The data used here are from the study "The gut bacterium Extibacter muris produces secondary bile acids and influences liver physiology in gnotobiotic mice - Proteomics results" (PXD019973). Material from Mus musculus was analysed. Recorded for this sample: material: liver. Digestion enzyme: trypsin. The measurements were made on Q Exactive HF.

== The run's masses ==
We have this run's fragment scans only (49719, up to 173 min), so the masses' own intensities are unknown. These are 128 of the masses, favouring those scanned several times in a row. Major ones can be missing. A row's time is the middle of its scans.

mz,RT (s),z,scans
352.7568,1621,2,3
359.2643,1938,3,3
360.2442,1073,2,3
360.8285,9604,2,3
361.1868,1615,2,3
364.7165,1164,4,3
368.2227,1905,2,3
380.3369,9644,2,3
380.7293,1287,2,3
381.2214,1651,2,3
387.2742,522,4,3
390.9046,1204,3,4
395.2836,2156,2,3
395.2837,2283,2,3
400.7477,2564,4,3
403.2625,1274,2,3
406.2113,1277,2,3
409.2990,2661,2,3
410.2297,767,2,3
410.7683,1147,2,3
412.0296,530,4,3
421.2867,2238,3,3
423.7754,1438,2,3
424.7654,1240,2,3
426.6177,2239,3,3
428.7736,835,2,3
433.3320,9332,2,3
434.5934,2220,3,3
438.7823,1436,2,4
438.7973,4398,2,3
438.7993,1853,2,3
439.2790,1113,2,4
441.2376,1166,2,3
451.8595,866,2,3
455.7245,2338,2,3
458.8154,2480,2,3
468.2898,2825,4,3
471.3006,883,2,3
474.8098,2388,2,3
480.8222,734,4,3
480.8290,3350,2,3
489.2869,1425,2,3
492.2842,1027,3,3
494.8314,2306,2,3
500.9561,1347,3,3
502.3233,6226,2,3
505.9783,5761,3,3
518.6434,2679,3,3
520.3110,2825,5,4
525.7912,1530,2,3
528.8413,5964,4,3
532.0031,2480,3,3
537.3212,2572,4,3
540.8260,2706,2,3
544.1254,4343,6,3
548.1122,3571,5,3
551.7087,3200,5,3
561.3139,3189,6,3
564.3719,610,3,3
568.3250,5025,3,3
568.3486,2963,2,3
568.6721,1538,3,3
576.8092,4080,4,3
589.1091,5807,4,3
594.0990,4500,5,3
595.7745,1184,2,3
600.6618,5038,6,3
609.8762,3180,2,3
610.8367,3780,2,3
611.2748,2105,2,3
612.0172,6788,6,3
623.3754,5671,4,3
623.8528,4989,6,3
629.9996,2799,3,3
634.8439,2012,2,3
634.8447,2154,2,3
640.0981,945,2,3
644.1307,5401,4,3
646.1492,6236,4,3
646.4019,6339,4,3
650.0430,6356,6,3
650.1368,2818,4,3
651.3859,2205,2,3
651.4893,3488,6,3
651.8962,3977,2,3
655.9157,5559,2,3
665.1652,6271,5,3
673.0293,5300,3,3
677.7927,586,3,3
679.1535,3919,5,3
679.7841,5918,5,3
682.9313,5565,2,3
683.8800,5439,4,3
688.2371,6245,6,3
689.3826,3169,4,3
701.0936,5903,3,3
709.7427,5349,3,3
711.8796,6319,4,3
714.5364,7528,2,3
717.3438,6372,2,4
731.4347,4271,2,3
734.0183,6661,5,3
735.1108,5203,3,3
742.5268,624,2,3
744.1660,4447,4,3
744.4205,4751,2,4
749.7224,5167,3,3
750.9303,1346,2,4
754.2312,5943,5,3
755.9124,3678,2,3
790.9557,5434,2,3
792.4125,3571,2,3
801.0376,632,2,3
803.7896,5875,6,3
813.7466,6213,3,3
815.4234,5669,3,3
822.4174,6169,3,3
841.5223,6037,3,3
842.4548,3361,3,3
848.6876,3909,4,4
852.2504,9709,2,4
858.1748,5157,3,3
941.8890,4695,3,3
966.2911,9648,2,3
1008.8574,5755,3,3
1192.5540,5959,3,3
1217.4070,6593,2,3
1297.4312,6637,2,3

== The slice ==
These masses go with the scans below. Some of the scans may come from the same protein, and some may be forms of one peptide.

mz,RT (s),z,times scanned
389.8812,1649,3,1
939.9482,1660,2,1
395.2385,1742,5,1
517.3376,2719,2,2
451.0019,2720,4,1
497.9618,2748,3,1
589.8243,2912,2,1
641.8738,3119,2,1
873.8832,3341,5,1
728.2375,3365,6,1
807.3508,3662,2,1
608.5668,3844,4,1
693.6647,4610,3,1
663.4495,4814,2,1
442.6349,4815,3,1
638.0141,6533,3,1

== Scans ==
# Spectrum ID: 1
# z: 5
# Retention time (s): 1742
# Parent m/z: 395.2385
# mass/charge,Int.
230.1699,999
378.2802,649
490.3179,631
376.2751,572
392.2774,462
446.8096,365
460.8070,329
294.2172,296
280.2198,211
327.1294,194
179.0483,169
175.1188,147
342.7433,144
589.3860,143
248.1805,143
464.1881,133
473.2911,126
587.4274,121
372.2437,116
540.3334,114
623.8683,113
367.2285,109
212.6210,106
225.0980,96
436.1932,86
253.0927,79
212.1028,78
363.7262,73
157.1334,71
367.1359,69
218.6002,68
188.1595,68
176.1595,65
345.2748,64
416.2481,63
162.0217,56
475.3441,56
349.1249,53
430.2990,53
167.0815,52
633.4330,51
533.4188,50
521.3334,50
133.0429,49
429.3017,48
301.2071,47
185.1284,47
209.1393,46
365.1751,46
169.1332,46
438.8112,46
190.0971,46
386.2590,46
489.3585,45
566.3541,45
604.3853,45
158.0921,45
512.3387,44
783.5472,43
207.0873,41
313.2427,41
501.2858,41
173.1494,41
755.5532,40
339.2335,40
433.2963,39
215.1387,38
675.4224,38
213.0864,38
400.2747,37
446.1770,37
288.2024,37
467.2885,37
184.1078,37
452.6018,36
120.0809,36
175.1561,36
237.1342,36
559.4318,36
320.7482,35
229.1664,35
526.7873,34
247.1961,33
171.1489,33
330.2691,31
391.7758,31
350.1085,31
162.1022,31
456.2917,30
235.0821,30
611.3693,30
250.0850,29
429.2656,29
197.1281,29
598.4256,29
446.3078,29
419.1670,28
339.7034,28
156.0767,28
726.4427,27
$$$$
Sequence: (+229.16)-K(+229.16)PVHPNDHVNK(+229.16)
ID confidence: 99%
Assigned peaks: {"whole tag": 230.1699, "y(2)": 490.3179, "y(1)": 376.2751, "b(3)^2+": 392.2774, "b(4)^2+": 460.8070, "b(1)^2+": 294.2172, "internal PND": 327.1294, "b(2)^2+": 342.7433, "y(3)": 589.3860, "internal HPND": 464.1881, "y(2)-NH3": 473.2911, "b(1)": 587.4274, "b(7)^2+": 623.8683, "y(4)^2+": 363.7262, "internal NDH": 367.1359, "b(7)^3+": 416.2481, "b(6)^2+": 566.3541, "b(3)": 783.5472, "a(3)": 755.5532, "a(1)": 559.4318, "y(7)^2+": 526.7873, "y(4)": 726.4427}

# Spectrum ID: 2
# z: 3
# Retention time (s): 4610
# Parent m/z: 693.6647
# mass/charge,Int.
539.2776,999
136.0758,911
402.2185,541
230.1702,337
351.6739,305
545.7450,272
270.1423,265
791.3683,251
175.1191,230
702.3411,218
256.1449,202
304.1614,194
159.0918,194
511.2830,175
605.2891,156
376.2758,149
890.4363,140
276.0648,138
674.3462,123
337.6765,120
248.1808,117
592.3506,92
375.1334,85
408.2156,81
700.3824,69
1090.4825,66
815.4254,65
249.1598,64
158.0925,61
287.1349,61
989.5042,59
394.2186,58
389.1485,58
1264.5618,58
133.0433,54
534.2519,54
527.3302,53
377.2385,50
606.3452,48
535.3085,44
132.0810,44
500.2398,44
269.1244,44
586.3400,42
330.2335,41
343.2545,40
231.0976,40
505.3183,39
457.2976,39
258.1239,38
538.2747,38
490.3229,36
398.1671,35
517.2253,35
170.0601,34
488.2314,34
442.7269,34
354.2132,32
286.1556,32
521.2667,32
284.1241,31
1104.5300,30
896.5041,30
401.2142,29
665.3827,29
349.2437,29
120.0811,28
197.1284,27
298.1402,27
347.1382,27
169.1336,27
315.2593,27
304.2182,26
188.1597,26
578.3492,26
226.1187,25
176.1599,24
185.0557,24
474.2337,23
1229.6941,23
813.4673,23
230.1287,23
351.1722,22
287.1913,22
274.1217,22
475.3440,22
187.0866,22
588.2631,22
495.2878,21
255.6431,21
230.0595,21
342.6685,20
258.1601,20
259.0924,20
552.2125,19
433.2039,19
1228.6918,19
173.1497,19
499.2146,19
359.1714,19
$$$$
Sequence: (+229.16)-GDHYLC(+57.02)DVVWATEER
ID confidence: 99%
Assigned peaks: {"b(3)": 539.2776, "Imm-Y": 136.0758, "b(2)": 402.2185, "whole tag": 230.1702, "b(4)^2+": 351.6739, "b(7)^2+": 545.7450, "b(3)^2+": 270.1423, "y(6)": 791.3683, "y(1)": 175.1191, "b(4)": 702.3411, "y(2)": 304.1614, "Imm-W": 159.0918, "a(3)": 511.2830, "y(5)": 605.2891, "y(7)": 890.4363, "internal C(+57.02)D": 276.0648, "a(4)": 674.3462, "internal C(+57.02)DV": 375.1334, "b(5)^2+": 408.2156, "b(7)": 1090.4825, "b(5)": 815.4254, "y(1)-NH3": 158.0925, "y(2)-NH3": 287.1349, "y(8)": 989.5042, "internal LC(+57.02)D": 389.1485, "y(10)": 1264.5618, "Imm-C(cam)": 133.0433, "y(4)": 534.2519, "internal TE": 231.0976, "internal WA": 258.1239, "y(4)-NH3": 517.2253, "b(6)^2+": 488.2314, "internal VW": 286.1556, "b(3)-H2O": 521.2667, "y(9)": 1104.5300, "internal WA-CO": 230.1287, "b(1)": 287.1913, "internal LC(+57.02)": 274.1217, "y(5)-NH3": 588.2631, "b(4)-H2O^2+": 342.6685, "internal VW-CO": 258.1601, "internal EE": 259.0924, "internal YLC(+57.02)D": 552.2125, "y(3)": 433.2039, "internal WAT": 359.1714}
Probably mixed in: (+229.16)-LNENLTVNGGGWSEK(+229.16) (3+), giving y(1) 376.2758, b(2) 457.2976, y(2) 505.3183, b(3) 586.3400, y(3) 592.3506, b(4) 700.3824, b(5) 813.4673

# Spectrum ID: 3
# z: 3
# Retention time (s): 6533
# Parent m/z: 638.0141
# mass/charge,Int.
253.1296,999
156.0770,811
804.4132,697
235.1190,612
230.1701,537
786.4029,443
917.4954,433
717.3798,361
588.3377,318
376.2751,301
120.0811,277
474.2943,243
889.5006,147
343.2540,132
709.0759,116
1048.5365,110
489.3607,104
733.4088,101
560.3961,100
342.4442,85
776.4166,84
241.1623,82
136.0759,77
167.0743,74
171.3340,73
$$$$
Sequence: (+229.16)-LMNESLMLVTALNPH
ID confidence: 99%
Assigned peaks: {"y(2)": 253.1296, "y(1)": 156.0770, "b(5)": 804.4132, "y(2)-H2O": 235.1190, "whole tag": 230.1701, "b(5)-H2O": 786.4029, "b(6)": 917.4954, "b(4)": 717.3798, "b(3)": 588.3377, "b(2)": 474.2943, "a(6)": 889.5006, "b(1)": 343.2540, "b(7)": 1048.5365, "a(5)": 776.4166}

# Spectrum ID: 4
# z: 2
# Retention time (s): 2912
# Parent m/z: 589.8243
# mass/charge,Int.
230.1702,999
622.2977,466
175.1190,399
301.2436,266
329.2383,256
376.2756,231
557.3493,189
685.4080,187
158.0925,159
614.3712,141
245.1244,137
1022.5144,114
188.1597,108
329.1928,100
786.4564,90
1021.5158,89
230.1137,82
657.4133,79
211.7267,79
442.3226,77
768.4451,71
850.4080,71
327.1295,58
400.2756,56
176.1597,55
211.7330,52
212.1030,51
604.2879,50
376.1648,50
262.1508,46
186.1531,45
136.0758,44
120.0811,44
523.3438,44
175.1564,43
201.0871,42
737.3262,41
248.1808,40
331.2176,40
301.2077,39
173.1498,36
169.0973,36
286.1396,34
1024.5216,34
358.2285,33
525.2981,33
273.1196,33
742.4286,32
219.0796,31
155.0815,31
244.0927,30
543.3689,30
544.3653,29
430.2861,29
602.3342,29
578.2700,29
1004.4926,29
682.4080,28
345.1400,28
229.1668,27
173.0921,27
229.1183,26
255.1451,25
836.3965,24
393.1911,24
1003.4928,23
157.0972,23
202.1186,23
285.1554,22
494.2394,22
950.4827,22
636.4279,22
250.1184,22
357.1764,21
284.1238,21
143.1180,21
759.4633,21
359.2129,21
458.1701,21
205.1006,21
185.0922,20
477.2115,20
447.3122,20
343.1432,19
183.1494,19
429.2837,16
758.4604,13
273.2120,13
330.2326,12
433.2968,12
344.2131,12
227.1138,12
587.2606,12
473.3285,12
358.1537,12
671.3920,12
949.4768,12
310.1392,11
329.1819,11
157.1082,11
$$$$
Sequence: (+229.16)-VIDGATMSR
ID confidence: 99%
Assigned peaks: {"whole tag": 230.1702, "y(6)": 622.2977, "y(1)": 175.1190, "a(1)": 301.2436, "b(1)": 329.2383, "b(3)": 557.3493, "b(5)": 685.4080, "y(1)-NH3": 158.0925, "b(4)": 614.3712, "y(2)-NH3": 245.1244, "b(6)": 786.4564, "internal GAT": 230.1137, "a(5)": 657.4133, "b(2)": 442.3226, "b(6)-H2O": 768.4451, "y(8)": 850.4080, "internal GAT-H2O": 212.1030, "y(6)-H2O": 604.2879, "y(3)-NH3": 376.1648, "y(2)": 262.1508, "y(7)": 737.3262, "internal IDG": 286.1396, "internal MS": 219.0796, "internal AT-H2O": 155.0815, "internal DGA": 244.0927, "internal DGAT": 345.1400, "internal AT": 173.0921, "internal ID": 229.1183, "y(3)": 393.1911, "y(4)": 494.2394, "internal IDGA": 357.1764, "y(4)-NH3": 477.2115, "a(6)": 758.4604, "y(1)-H2O": 157.1082}

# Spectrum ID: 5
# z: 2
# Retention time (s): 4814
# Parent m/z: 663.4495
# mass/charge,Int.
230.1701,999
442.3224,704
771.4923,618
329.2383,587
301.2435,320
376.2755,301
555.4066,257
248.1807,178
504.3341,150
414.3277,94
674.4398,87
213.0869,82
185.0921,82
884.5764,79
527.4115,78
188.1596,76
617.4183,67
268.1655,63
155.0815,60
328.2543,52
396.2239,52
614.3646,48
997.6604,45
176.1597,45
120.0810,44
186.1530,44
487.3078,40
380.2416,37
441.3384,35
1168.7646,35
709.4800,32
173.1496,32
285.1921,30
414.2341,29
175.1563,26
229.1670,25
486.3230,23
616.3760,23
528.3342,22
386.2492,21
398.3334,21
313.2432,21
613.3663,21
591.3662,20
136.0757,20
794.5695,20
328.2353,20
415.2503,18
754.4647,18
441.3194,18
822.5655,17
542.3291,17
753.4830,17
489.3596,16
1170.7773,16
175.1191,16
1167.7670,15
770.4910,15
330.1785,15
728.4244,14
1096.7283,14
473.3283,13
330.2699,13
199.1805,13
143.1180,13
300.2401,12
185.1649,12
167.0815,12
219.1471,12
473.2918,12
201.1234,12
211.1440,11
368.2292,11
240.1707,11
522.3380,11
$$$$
Sequence: (+229.16)-VLLPGLQK(+229.16)
ID confidence: 99%
Assigned peaks: {"whole tag": 230.1701, "b(2)": 442.3224, "y(5)": 771.4923, "b(1)": 329.2383, "a(1)": 301.2435, "y(1)": 376.2755, "b(3)": 555.4066, "y(2)": 504.3341, "a(2)": 414.3277, "y(4)": 674.4398, "y(6)": 884.5764, "a(3)": 527.4115, "y(3)": 617.4183, "internal LPG": 268.1655, "internal PG": 155.0815, "internal PGLQ": 396.2239, "y(7)": 997.6604, "y(2)-NH3": 487.3078, "b(5)": 709.4800, "y(2)-H2O": 486.3230, "y(5)^2+": 386.2492, "a(6)": 794.5695, "y(5)-NH3": 754.4647, "b(6)": 822.5655, "internal LP": 211.1440}

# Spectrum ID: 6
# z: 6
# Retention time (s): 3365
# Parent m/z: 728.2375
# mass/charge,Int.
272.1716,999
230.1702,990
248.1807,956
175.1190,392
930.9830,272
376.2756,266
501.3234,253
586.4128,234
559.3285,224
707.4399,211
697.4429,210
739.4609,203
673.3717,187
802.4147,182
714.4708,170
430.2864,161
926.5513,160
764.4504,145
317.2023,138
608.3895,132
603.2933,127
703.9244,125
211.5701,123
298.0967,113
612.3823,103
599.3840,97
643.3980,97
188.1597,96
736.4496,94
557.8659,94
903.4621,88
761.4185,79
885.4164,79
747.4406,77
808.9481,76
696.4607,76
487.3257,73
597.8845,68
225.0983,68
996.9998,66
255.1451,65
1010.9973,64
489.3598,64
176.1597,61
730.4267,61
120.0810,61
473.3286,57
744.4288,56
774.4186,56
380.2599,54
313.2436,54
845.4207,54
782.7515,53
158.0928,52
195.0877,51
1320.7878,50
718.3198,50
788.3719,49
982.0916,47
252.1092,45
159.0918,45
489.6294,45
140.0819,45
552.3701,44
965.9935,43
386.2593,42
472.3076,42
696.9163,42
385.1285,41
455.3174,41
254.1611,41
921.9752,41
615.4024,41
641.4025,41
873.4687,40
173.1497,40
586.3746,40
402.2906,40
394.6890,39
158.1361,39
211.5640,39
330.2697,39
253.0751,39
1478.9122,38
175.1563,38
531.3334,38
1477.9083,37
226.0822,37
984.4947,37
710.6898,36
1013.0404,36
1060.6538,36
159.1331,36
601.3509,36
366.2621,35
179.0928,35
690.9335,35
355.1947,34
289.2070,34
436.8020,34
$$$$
Sequence: (+229.16)-SLENETLNK(+229.16)EEDC(+57.02)HSPTSK(+229.16)PPK(+229.16)PDQPLK(+229.16)
ID confidence: 99%
Assigned peaks: {"whole tag": 230.1702, "b(12)^2+": 930.9830, "y(1)": 376.2756, "y(3)": 586.4128, "b(3)": 559.3285, "y(13)^3+": 707.4399, "y(4)-NH3": 697.4429, "y(9)^2+": 739.4609, "b(4)": 673.3717, "b(5)": 802.4147, "y(4)": 714.4708, "b(2)": 430.2864, "y(6)": 926.5513, "internal PPK(+229.16)PD": 764.4504, "b(1)": 317.2023, "internal PTSK(+229.16)": 643.3980, "y(14)^3+": 736.4496, "b(6)": 903.4621, "b(10)^2+": 808.9481, "y(4)-H2O": 696.4607, "b(13)^2+": 1010.9973, "y(2)": 489.3598, "b(9)^2+": 744.4288, "a(5)": 774.4186, "internal K(+229.16)PP": 552.3701, "internal C(+57.02)HS": 385.1285, "b(12)-H2O^2+": 921.9752, "y(11)^3+": 641.4025, "b(11)^2+": 873.4687, "a(2)": 402.2906, "y(9) iso1": 1478.9122, "a(3)": 531.3334, "y(9)": 1477.9083, "y(13)^2+": 1060.6538, "internal NK(+229.16)E": 601.3509, "y(8)^2+": 690.9335, "a(1)": 289.2070}

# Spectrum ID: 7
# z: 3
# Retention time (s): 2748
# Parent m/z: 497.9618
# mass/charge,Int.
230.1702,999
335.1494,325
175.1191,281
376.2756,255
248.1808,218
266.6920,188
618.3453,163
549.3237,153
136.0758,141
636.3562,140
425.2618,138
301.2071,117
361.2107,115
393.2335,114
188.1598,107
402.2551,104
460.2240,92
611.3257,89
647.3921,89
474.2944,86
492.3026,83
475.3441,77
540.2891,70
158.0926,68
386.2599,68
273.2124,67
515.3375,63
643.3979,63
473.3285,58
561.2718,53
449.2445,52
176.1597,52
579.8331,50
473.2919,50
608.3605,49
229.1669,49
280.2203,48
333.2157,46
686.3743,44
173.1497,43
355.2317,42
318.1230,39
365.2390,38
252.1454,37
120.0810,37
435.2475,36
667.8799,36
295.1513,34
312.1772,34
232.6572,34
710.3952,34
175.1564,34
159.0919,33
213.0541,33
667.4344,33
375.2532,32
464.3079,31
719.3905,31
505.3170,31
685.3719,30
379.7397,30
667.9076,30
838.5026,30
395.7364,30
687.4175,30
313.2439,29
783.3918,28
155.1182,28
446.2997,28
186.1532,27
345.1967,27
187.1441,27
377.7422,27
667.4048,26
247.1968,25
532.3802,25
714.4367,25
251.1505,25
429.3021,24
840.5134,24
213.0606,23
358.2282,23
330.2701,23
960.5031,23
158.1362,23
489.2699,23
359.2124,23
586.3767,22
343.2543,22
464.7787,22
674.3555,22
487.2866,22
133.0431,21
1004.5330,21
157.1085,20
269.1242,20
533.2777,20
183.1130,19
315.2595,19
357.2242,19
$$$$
Sequence: (+229.16)-ATLQAMDK(+229.16)R
ID confidence: 99%
Assigned peaks: {"whole tag": 230.1702, "y(1)": 175.1191, "y(2)^2+": 266.6920, "b(1)": 301.2071, "b(2)": 402.2551, "y(1)-NH3": 158.0926, "a(1)": 273.2124, "b(3)": 515.3375, "b(4)": 643.3979, "y(2)": 532.3802, "b(5)": 714.4367, "b(7)": 960.5031, "y(6)^2+": 489.2699, "y(1)-H2O": 157.1085}

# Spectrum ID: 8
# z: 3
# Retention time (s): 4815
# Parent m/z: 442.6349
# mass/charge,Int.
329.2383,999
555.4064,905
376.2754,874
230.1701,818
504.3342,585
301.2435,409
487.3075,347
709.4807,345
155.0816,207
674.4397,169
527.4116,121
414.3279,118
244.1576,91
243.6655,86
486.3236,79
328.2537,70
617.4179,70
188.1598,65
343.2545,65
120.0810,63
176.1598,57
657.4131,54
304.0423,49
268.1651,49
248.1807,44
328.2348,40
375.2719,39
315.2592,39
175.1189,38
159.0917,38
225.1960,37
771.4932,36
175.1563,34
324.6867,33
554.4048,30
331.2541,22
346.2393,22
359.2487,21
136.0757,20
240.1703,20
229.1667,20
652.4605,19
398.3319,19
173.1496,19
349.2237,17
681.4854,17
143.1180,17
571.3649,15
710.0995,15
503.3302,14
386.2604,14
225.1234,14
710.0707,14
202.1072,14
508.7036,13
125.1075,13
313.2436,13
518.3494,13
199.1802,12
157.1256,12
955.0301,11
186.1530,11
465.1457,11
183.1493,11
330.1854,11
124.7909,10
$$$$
Same neutral mass as scan 5, at another charge and at about the same time. Recurring here: scan 5's b(1), b(3), b(5), y(1), y(2), y(3), y(4) and y(5).
Sequence: (+229.16)-VLLPGLQK(+229.16)
ID confidence: 99%
Assigned peaks: {"b(1)": 329.2383, "b(3)": 555.4064, "y(1)": 376.2754, "whole tag": 230.1701, "y(2)": 504.3342, "a(1)": 301.2435, "y(2)-NH3": 487.3075, "b(5)": 709.4807, "internal PG": 155.0816, "y(4)": 674.4397, "a(3)": 527.4116, "a(2)": 414.3279, "y(2)-NH3^2+": 244.1576, "y(2)-H2O": 486.3236, "y(3)": 617.4179, "y(4)-NH3": 657.4131, "internal LPG": 268.1651, "y(5)": 771.4932, "y(1)-NH3": 359.2487, "b(4)": 652.4605, "a(5)": 681.4854}

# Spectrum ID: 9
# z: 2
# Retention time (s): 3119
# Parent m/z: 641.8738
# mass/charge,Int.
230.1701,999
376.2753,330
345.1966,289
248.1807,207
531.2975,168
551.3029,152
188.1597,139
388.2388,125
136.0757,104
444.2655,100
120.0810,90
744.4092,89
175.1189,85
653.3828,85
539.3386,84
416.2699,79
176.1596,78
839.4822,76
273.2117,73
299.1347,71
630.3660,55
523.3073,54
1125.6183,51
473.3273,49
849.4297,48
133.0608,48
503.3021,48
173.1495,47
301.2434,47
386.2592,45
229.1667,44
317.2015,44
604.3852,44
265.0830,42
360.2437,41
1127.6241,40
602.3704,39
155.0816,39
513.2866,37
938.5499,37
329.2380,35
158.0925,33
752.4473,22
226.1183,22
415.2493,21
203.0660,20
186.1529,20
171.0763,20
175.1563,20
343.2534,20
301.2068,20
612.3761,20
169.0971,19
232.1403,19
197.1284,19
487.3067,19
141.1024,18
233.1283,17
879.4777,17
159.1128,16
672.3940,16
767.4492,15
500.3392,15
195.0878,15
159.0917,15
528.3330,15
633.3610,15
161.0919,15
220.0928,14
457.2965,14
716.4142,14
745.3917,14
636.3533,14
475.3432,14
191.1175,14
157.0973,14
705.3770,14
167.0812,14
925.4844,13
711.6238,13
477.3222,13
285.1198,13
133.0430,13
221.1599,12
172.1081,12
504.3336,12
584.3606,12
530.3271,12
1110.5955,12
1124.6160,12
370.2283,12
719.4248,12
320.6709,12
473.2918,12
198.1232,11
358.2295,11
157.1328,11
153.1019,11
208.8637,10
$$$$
Sequence: (+229.16)-DVSVNYK(+229.16)
ID confidence: 99%
Assigned peaks: {"whole tag": 230.1701, "y(1)": 376.2753, "b(1)": 345.1966, "b(3)": 531.2975, "Imm-Y": 136.0757, "b(2)": 444.2655, "b(5)": 744.4092, "y(3)": 653.3828, "y(2)": 539.3386, "a(2)": 416.2699, "y(5)": 839.4822, "b(4)": 630.3660, "a(3)": 503.3021, "a(1)": 317.2015, "a(4)": 602.3704, "b(3)-H2O": 513.2866, "y(6)": 938.5499, "y(4)": 752.4473, "prec-NH3^2+": 633.3610, "a(5)": 716.4142, "y(3)-NH3": 636.3533}

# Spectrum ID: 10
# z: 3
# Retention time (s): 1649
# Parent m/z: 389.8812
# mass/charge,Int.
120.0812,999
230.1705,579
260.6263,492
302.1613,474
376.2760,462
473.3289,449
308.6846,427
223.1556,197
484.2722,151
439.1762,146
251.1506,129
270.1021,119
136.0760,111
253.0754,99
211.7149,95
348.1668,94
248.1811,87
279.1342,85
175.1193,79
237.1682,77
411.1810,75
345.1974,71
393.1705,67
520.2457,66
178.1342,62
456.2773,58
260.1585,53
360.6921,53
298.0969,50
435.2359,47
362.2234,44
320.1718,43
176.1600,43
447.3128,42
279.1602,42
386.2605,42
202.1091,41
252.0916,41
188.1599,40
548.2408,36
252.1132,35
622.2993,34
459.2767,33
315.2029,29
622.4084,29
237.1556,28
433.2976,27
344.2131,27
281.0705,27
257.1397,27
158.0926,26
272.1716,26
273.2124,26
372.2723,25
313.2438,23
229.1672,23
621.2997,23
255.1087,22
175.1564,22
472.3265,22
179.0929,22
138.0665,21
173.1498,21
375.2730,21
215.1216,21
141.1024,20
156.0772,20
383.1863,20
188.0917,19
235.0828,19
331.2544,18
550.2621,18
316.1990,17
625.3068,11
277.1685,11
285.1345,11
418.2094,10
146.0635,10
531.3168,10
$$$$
Sequence: HIC(+57.02)HFPK(+229.16)
ID confidence: 90%
Assigned peaks: {"Imm-F": 120.0812, "whole tag": 230.1705, "y(1)": 376.2760, "y(2)": 473.3289, "a(2)": 223.1556, "b(2)": 251.1506, "y(2)^2+": 237.1682, "b(3)": 411.1810, "b(3)-H2O": 393.1705, "a(4)": 520.2457, "b(4)": 548.2408, "a(3)": 383.1863}

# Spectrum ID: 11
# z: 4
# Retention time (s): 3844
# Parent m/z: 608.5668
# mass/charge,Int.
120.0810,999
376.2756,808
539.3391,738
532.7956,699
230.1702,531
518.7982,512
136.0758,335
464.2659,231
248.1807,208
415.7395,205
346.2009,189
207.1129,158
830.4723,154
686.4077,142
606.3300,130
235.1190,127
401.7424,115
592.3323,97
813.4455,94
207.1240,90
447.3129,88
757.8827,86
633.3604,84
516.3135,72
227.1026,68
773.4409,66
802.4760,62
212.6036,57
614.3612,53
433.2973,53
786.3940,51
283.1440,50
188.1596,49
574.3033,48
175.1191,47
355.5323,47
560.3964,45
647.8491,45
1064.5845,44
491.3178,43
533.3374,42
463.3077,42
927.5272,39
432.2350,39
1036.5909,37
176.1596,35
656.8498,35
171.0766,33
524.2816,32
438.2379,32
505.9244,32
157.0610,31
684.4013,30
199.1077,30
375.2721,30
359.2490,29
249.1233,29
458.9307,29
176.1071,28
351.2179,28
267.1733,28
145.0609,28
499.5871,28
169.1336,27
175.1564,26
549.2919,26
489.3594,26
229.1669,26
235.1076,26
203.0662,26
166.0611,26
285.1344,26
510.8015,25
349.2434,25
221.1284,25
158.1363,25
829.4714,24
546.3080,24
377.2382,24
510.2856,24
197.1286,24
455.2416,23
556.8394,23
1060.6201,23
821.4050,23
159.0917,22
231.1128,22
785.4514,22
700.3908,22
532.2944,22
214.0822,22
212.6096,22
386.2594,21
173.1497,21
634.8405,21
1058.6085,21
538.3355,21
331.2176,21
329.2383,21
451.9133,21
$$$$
Sequence: (+229.16)-FRPAEPHFTSDGSSFYK(+229.16)
ID confidence: 99%
Assigned peaks: {"Imm-F": 120.0810, "y(1)": 376.2756, "y(2)": 539.3391, "b(7)^2+": 532.7956, "whole tag": 230.1702, "Imm-Y": 136.0758, "b(6)^2+": 464.2659, "b(5)^2+": 415.7395, "internal SF-CO": 207.1129, "b(5)": 830.4723, "y(3)": 686.4077, "b(8)^2+": 606.3300, "internal PH": 235.1190, "b(5)-NH3": 813.4455, "internal PH-CO": 207.1240, "b(11)^2+": 757.8827, "b(2)-NH3": 516.3135, "internal EP": 227.1026, "y(4)": 773.4409, "a(5)": 802.4760, "b(12)^2+": 786.3940, "b(7)^3+": 355.5323, "b(9)-H2O^2+": 647.8491, "b(7)": 1064.5845, "b(2)": 533.3374, "b(6)": 927.5272, "a(7)": 1036.5909, "b(9)^2+": 656.8498, "b(7)-NH3^2+": 524.2816, "b(9)^3+": 438.2379, "b(4)-NH3": 684.4013, "internal EP-CO": 199.1077, "y(1)-NH3": 359.2490, "internal FT": 249.1233, "b(4)^2+": 351.2179, "b(2)^2+": 267.1733, "internal GS": 145.0609, "internal SF": 235.1076, "internal SD": 203.0662, "internal HF": 285.1344, "a(1)": 349.2434, "internal FT-CO": 221.1284, "b(1)": 377.2382, "internal FT-H2O": 231.1128}

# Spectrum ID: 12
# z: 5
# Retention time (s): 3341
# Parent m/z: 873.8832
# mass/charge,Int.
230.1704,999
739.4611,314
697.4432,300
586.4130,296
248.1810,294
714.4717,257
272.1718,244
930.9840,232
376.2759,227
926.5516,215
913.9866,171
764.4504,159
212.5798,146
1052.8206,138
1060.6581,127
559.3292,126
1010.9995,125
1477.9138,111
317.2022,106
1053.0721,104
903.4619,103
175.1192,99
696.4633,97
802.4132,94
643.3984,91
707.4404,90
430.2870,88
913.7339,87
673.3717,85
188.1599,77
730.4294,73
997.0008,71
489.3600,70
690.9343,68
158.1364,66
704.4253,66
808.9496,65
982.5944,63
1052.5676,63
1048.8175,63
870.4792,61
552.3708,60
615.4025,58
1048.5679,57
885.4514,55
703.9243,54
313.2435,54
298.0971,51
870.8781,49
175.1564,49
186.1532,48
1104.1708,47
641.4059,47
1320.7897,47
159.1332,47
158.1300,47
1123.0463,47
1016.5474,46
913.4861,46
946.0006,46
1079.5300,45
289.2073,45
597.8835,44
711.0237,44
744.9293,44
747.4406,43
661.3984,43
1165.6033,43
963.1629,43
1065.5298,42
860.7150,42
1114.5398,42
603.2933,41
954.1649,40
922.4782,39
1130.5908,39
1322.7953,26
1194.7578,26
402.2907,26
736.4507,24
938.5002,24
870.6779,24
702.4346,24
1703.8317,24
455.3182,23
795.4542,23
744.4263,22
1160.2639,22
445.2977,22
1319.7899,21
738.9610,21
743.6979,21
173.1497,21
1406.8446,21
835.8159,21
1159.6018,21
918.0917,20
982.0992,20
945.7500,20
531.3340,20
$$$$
Sequence: (+229.16)-SLENETLNK(+229.16)EEDC(+57.02)HSPTSK(+229.16)PPK(+229.16)PDQPLK(+229.16) via the M+1 peak
ID confidence: 99%
Assigned peaks: {"whole tag": 230.1704, "y(9)^2+": 739.4611, "y(4)-NH3": 697.4432, "y(3)": 586.4130, "y(4)": 714.4717, "b(12)^2+": 930.9840, "y(1)": 376.2759, "y(6)": 926.5516, "internal PPK(+229.16)PD": 764.4504, "y(13)^2+": 1060.6581, "b(3)": 559.3292, "b(13)^2+": 1010.9995, "y(9)": 1477.9138, "b(1)": 317.2022, "b(6)": 903.4619, "y(4)-H2O": 696.4633, "b(5)": 802.4132, "internal PTSK(+229.16)": 643.3984, "y(13)^3+": 707.4404, "b(2)": 430.2870, "b(4)": 673.3717, "y(2)": 489.3600, "y(8)^2+": 690.9343, "b(10)^2+": 808.9496, "internal K(+229.16)PP": 552.3708, "b(6)-H2O": 885.4514, "internal C(+57.02)H": 298.0971, "y(14)^2+": 1104.1708, "y(11)^3+": 641.4059, "b(15)^2+": 1123.0463, "b(7)": 1016.5474, "b(14)^2+": 1079.5300, "a(1)": 289.2073, "b(9)^2+ iso1": 744.9293, "b(19)^3+": 963.1629, "b(15)-NH3^2+": 1114.5398, "b(12)-NH3^2+": 922.4782, "b(8)": 1130.5908, "a(2)": 402.2907, "y(14)^3+": 736.4507, "internal K(+229.16)P": 455.3182, "internal PK(+229.16)PDQ": 795.4542, "b(9)^2+": 744.4263, "internal SK(+229.16)": 445.2977, "y(10)^2+": 918.0917, "a(3)": 531.3340}

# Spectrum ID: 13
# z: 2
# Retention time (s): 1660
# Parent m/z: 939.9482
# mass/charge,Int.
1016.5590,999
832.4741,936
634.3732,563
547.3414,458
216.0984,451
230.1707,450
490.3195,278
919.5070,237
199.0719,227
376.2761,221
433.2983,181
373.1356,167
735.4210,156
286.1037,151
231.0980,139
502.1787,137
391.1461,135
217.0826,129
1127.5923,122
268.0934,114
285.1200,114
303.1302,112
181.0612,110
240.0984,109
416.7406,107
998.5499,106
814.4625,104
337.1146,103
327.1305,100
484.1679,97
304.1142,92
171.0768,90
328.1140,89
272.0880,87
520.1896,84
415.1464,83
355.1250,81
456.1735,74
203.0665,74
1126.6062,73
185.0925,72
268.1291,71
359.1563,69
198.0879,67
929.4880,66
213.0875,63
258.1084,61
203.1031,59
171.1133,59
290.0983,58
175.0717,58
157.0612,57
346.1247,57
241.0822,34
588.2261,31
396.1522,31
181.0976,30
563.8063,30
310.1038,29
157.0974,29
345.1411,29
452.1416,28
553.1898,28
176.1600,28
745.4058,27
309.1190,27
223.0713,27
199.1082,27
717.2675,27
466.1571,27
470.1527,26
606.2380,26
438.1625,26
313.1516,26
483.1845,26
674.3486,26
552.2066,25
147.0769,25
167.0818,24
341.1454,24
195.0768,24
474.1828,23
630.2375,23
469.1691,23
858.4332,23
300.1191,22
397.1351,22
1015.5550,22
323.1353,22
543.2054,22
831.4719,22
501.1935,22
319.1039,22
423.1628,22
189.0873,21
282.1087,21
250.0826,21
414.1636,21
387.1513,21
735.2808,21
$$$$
Sequence: SQSSDTEQPSPTSGGGK(+229.16)
ID confidence: 99%
Assigned peaks: {"y(9)": 1016.5590, "y(7)": 832.4741, "y(5)": 634.3732, "y(4)": 547.3414, "b(2)": 216.0984, "whole tag": 230.1707, "y(3)": 490.3195, "y(8)": 919.5070, "b(2)-NH3": 199.0719, "y(1)": 376.2761, "y(2)": 433.2983, "b(4)-NH3": 373.1356, "y(6)": 735.4210, "b(3)-NH3": 286.1037, "internal TE": 231.0980, "internal SSDT": 391.1461, "internal DT": 217.0826, "y(10)-NH3": 1127.5923, "b(3)-H2O": 285.1200, "b(3)": 303.1302, "internal EQ-H2O": 240.0984, "y(9)-H2O": 998.5499, "y(7)-H2O": 814.4625, "internal SDT": 304.1142, "internal TS-H2O": 171.0768, "internal DTE-H2O": 328.1140, "internal SSD-H2O": 272.0880, "internal SD": 203.0665, "y(10)-H2O": 1126.6062, "internal PS": 185.0925, "internal TEQ": 359.1563, "b(2)-H2O": 198.0879, "internal TE-H2O": 213.0875, "internal EQ": 258.1084, "internal TE-CO": 203.1031, "internal PT-CO": 171.1133, "internal SSD": 290.0983, "internal SS": 175.0717, "internal SS-H2O": 157.0612, "internal DTE": 346.1247, "b(6)-H2O": 588.2261, "internal PT-H2O": 181.0976, "y(10)-H2O^2+": 563.8063, "internal PS-CO": 157.0974, "internal PT": 199.1082, "b(7)-H2O": 717.2675, "b(6)": 606.2380, "internal QPS": 313.1516, "internal SS-CO": 147.0769, "internal PS-H2O": 167.0818, "internal TEQ-H2O": 341.1454, "internal DTEQ": 474.1828, "internal TS": 189.0873, "b(7)": 735.2808}

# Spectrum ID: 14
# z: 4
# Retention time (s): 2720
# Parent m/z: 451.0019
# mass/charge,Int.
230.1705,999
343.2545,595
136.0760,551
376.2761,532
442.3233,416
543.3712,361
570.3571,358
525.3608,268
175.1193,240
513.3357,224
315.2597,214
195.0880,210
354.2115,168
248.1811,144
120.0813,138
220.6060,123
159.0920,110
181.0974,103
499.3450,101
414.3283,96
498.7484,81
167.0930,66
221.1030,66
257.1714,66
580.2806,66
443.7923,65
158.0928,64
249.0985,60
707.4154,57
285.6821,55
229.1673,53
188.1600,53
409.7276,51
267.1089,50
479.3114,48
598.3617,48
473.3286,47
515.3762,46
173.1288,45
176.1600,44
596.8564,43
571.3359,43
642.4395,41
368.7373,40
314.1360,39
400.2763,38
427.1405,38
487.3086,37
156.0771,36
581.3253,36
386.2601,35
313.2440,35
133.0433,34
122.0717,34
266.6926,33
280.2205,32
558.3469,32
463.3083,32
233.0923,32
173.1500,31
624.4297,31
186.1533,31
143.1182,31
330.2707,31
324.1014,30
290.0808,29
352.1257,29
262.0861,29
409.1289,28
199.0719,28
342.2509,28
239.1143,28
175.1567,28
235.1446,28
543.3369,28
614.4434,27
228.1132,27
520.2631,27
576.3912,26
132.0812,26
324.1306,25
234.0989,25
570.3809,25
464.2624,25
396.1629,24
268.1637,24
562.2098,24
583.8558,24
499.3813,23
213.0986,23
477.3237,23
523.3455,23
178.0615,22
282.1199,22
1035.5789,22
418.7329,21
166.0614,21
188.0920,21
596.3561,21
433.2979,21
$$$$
Sequence: (+229.16)-LVTVYC(+57.02)EHGHK(+229.16)
ID confidence: 99%
Assigned peaks: {"whole tag": 230.1705, "b(1)": 343.2545, "Imm-Y": 136.0760, "y(1)": 376.2761, "b(2)": 442.3233, "b(3)": 543.3712, "y(3)": 570.3571, "b(3)-H2O": 525.3608, "y(2)": 513.3357, "a(1)": 315.2597, "internal HG": 195.0880, "y(4)^2+": 354.2115, "a(2)": 414.3283, "y(6)^2+": 498.7484, "internal HG-CO": 167.0930, "y(2)^2+": 257.1714, "y(7)^2+": 580.2806, "internal EH-H2O": 249.0985, "y(4)": 707.4154, "y(3)^2+": 285.6821, "y(5)-H2O^2+": 409.7276, "internal EH": 267.1089, "a(3)": 515.3762, "b(4)": 642.4395, "internal C(+57.02)EH": 427.1405, "Imm-C(cam)": 133.0433, "b(4)-H2O": 624.4297, "internal YC(+57.02)": 324.1014, "internal C(+57.02)E": 290.0808, "internal C(+57.02)E-CO": 262.0861, "internal C(+57.02)EH-H2O": 409.1289, "internal EH-CO": 239.1143, "a(4)": 614.4434, "internal EHG": 324.1306, "y(5)^2+": 418.7329}

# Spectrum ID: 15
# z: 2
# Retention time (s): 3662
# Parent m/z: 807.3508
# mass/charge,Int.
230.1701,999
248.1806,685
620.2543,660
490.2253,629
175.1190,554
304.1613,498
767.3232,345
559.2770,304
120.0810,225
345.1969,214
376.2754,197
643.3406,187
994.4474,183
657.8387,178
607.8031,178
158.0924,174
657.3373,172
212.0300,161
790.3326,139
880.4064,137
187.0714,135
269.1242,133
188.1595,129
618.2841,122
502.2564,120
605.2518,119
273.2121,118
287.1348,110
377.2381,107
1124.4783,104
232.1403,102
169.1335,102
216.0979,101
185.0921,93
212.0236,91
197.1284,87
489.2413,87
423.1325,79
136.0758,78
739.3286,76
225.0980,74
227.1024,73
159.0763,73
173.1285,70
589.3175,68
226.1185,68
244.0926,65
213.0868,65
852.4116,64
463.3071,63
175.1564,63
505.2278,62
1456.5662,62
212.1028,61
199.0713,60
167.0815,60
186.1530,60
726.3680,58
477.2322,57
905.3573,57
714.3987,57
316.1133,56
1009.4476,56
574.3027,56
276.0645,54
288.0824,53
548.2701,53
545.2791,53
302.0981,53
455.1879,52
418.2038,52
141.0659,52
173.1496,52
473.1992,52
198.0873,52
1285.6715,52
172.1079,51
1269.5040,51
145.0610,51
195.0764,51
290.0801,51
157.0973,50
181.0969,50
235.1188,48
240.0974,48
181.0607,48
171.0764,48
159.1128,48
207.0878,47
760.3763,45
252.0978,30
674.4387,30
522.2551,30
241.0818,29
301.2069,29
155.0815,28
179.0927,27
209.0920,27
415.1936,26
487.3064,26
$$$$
Sequence: (+229.16)-DC(+57.02)DFLEDGEER
ID confidence: 99%
Assigned peaks: {"whole tag": 230.1701, "b(3)": 620.2543, "y(4)": 490.2253, "y(1)": 175.1190, "y(2)": 304.1613, "b(4)": 767.3232, "Imm-F": 120.0810, "b(1)": 345.1969, "y(8)": 994.4474, "y(1)-NH3": 158.0924, "b(5)": 880.4064, "y(5)": 605.2518, "y(2)-NH3": 287.1348, "b(7)": 1124.4783, "internal C(+57.02)DF": 423.1325, "a(4)": 739.3286, "a(5)": 852.4116, "b(2)": 505.2278, "a(2)": 477.2322, "internal GEE": 316.1133, "b(6)": 1009.4476, "internal EDG": 302.0981, "y(4)-NH3": 473.1992, "y(10)": 1269.5040, "y(3)-H2O": 415.1936}

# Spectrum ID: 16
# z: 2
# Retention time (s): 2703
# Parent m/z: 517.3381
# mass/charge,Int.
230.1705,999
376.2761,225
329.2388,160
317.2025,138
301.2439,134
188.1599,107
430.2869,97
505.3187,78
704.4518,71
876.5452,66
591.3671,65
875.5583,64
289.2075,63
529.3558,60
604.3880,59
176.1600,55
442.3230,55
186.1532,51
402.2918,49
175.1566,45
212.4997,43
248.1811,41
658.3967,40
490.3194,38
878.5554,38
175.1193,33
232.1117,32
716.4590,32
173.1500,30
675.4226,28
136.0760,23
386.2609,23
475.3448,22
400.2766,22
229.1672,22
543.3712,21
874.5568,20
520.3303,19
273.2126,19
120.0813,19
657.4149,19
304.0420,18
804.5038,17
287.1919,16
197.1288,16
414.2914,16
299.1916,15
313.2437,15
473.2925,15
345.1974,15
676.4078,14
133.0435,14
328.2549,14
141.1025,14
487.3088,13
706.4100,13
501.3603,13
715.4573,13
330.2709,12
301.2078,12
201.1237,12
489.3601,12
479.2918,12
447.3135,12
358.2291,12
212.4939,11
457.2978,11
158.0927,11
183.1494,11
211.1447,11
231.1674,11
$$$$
Sequence: no peptide assigned

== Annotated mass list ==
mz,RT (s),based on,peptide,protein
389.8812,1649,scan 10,HIC(+57.02)HFPK(+229.16),Dpp4
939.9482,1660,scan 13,SQSSDTEQPSPTSGGGK(+229.16),Eif4b
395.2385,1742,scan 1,(+229.16)-K(+229.16)PVHPNDHVNK(+229.16),Fh
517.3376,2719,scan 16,unknown,-
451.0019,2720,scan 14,(+229.16)-LVTVYC(+57.02)EHGHK(+229.16),Dhtkd1
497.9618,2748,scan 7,(+229.16)-ATLQAMDK(+229.16)R,Kyat1
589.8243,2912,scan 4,(+229.16)-VIDGATMSR,Dbt
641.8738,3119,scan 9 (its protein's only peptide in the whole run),(+229.16)-DVSVNYK(+229.16),Sqor (rests on one peptide)
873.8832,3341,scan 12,(+229.16)-SLENETLNK(+229.16)EEDC(+57.02)HSPTSK(+229.16)PPK(+229.16)PDQPLK(+229.16) via the M+1 peak,Eif4b
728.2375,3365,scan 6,(+229.16)-SLENETLNK(+229.16)EEDC(+57.02)HSPTSK(+229.16)PPK(+229.16)PDQPLK(+229.16),Eif4b
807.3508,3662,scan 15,(+229.16)-DC(+57.02)DFLEDGEER,Ngp
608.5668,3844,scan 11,(+229.16)-FRPAEPHFTSDGSSFYK(+229.16),Dpp4
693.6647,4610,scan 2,(+229.16)-GDHYLC(+57.02)DVVWATEER,Dpp4
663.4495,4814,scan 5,(+229.16)-VLLPGLQK(+229.16),Fh
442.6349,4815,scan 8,(+229.16)-VLLPGLQK(+229.16),Fh
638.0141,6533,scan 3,(+229.16)-LMNESLMLVTALNPH,Fh

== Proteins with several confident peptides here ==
- Scans 1, 3, 5 and 8: 3 peptides of Fumarate hydratase, mitochondrial (Fh, P97807). These scans cover residues 170-180, 203-210 and 445-459 of its 507 residues.
- Scans 2, 10 and 11: 3 peptides of Dipeptidyl peptidase 4 (Dpp4, P28843). These scans cover residues 290-304, 351-367 and 377-383 of its 760 residues.
- Scans 6, 12 and 13: 2 peptides of Eukaryotic translation initiation factor 4B (Eif4b, Q8BGD9). These scans cover residues 445-472 and 495-511 of its 611 residues.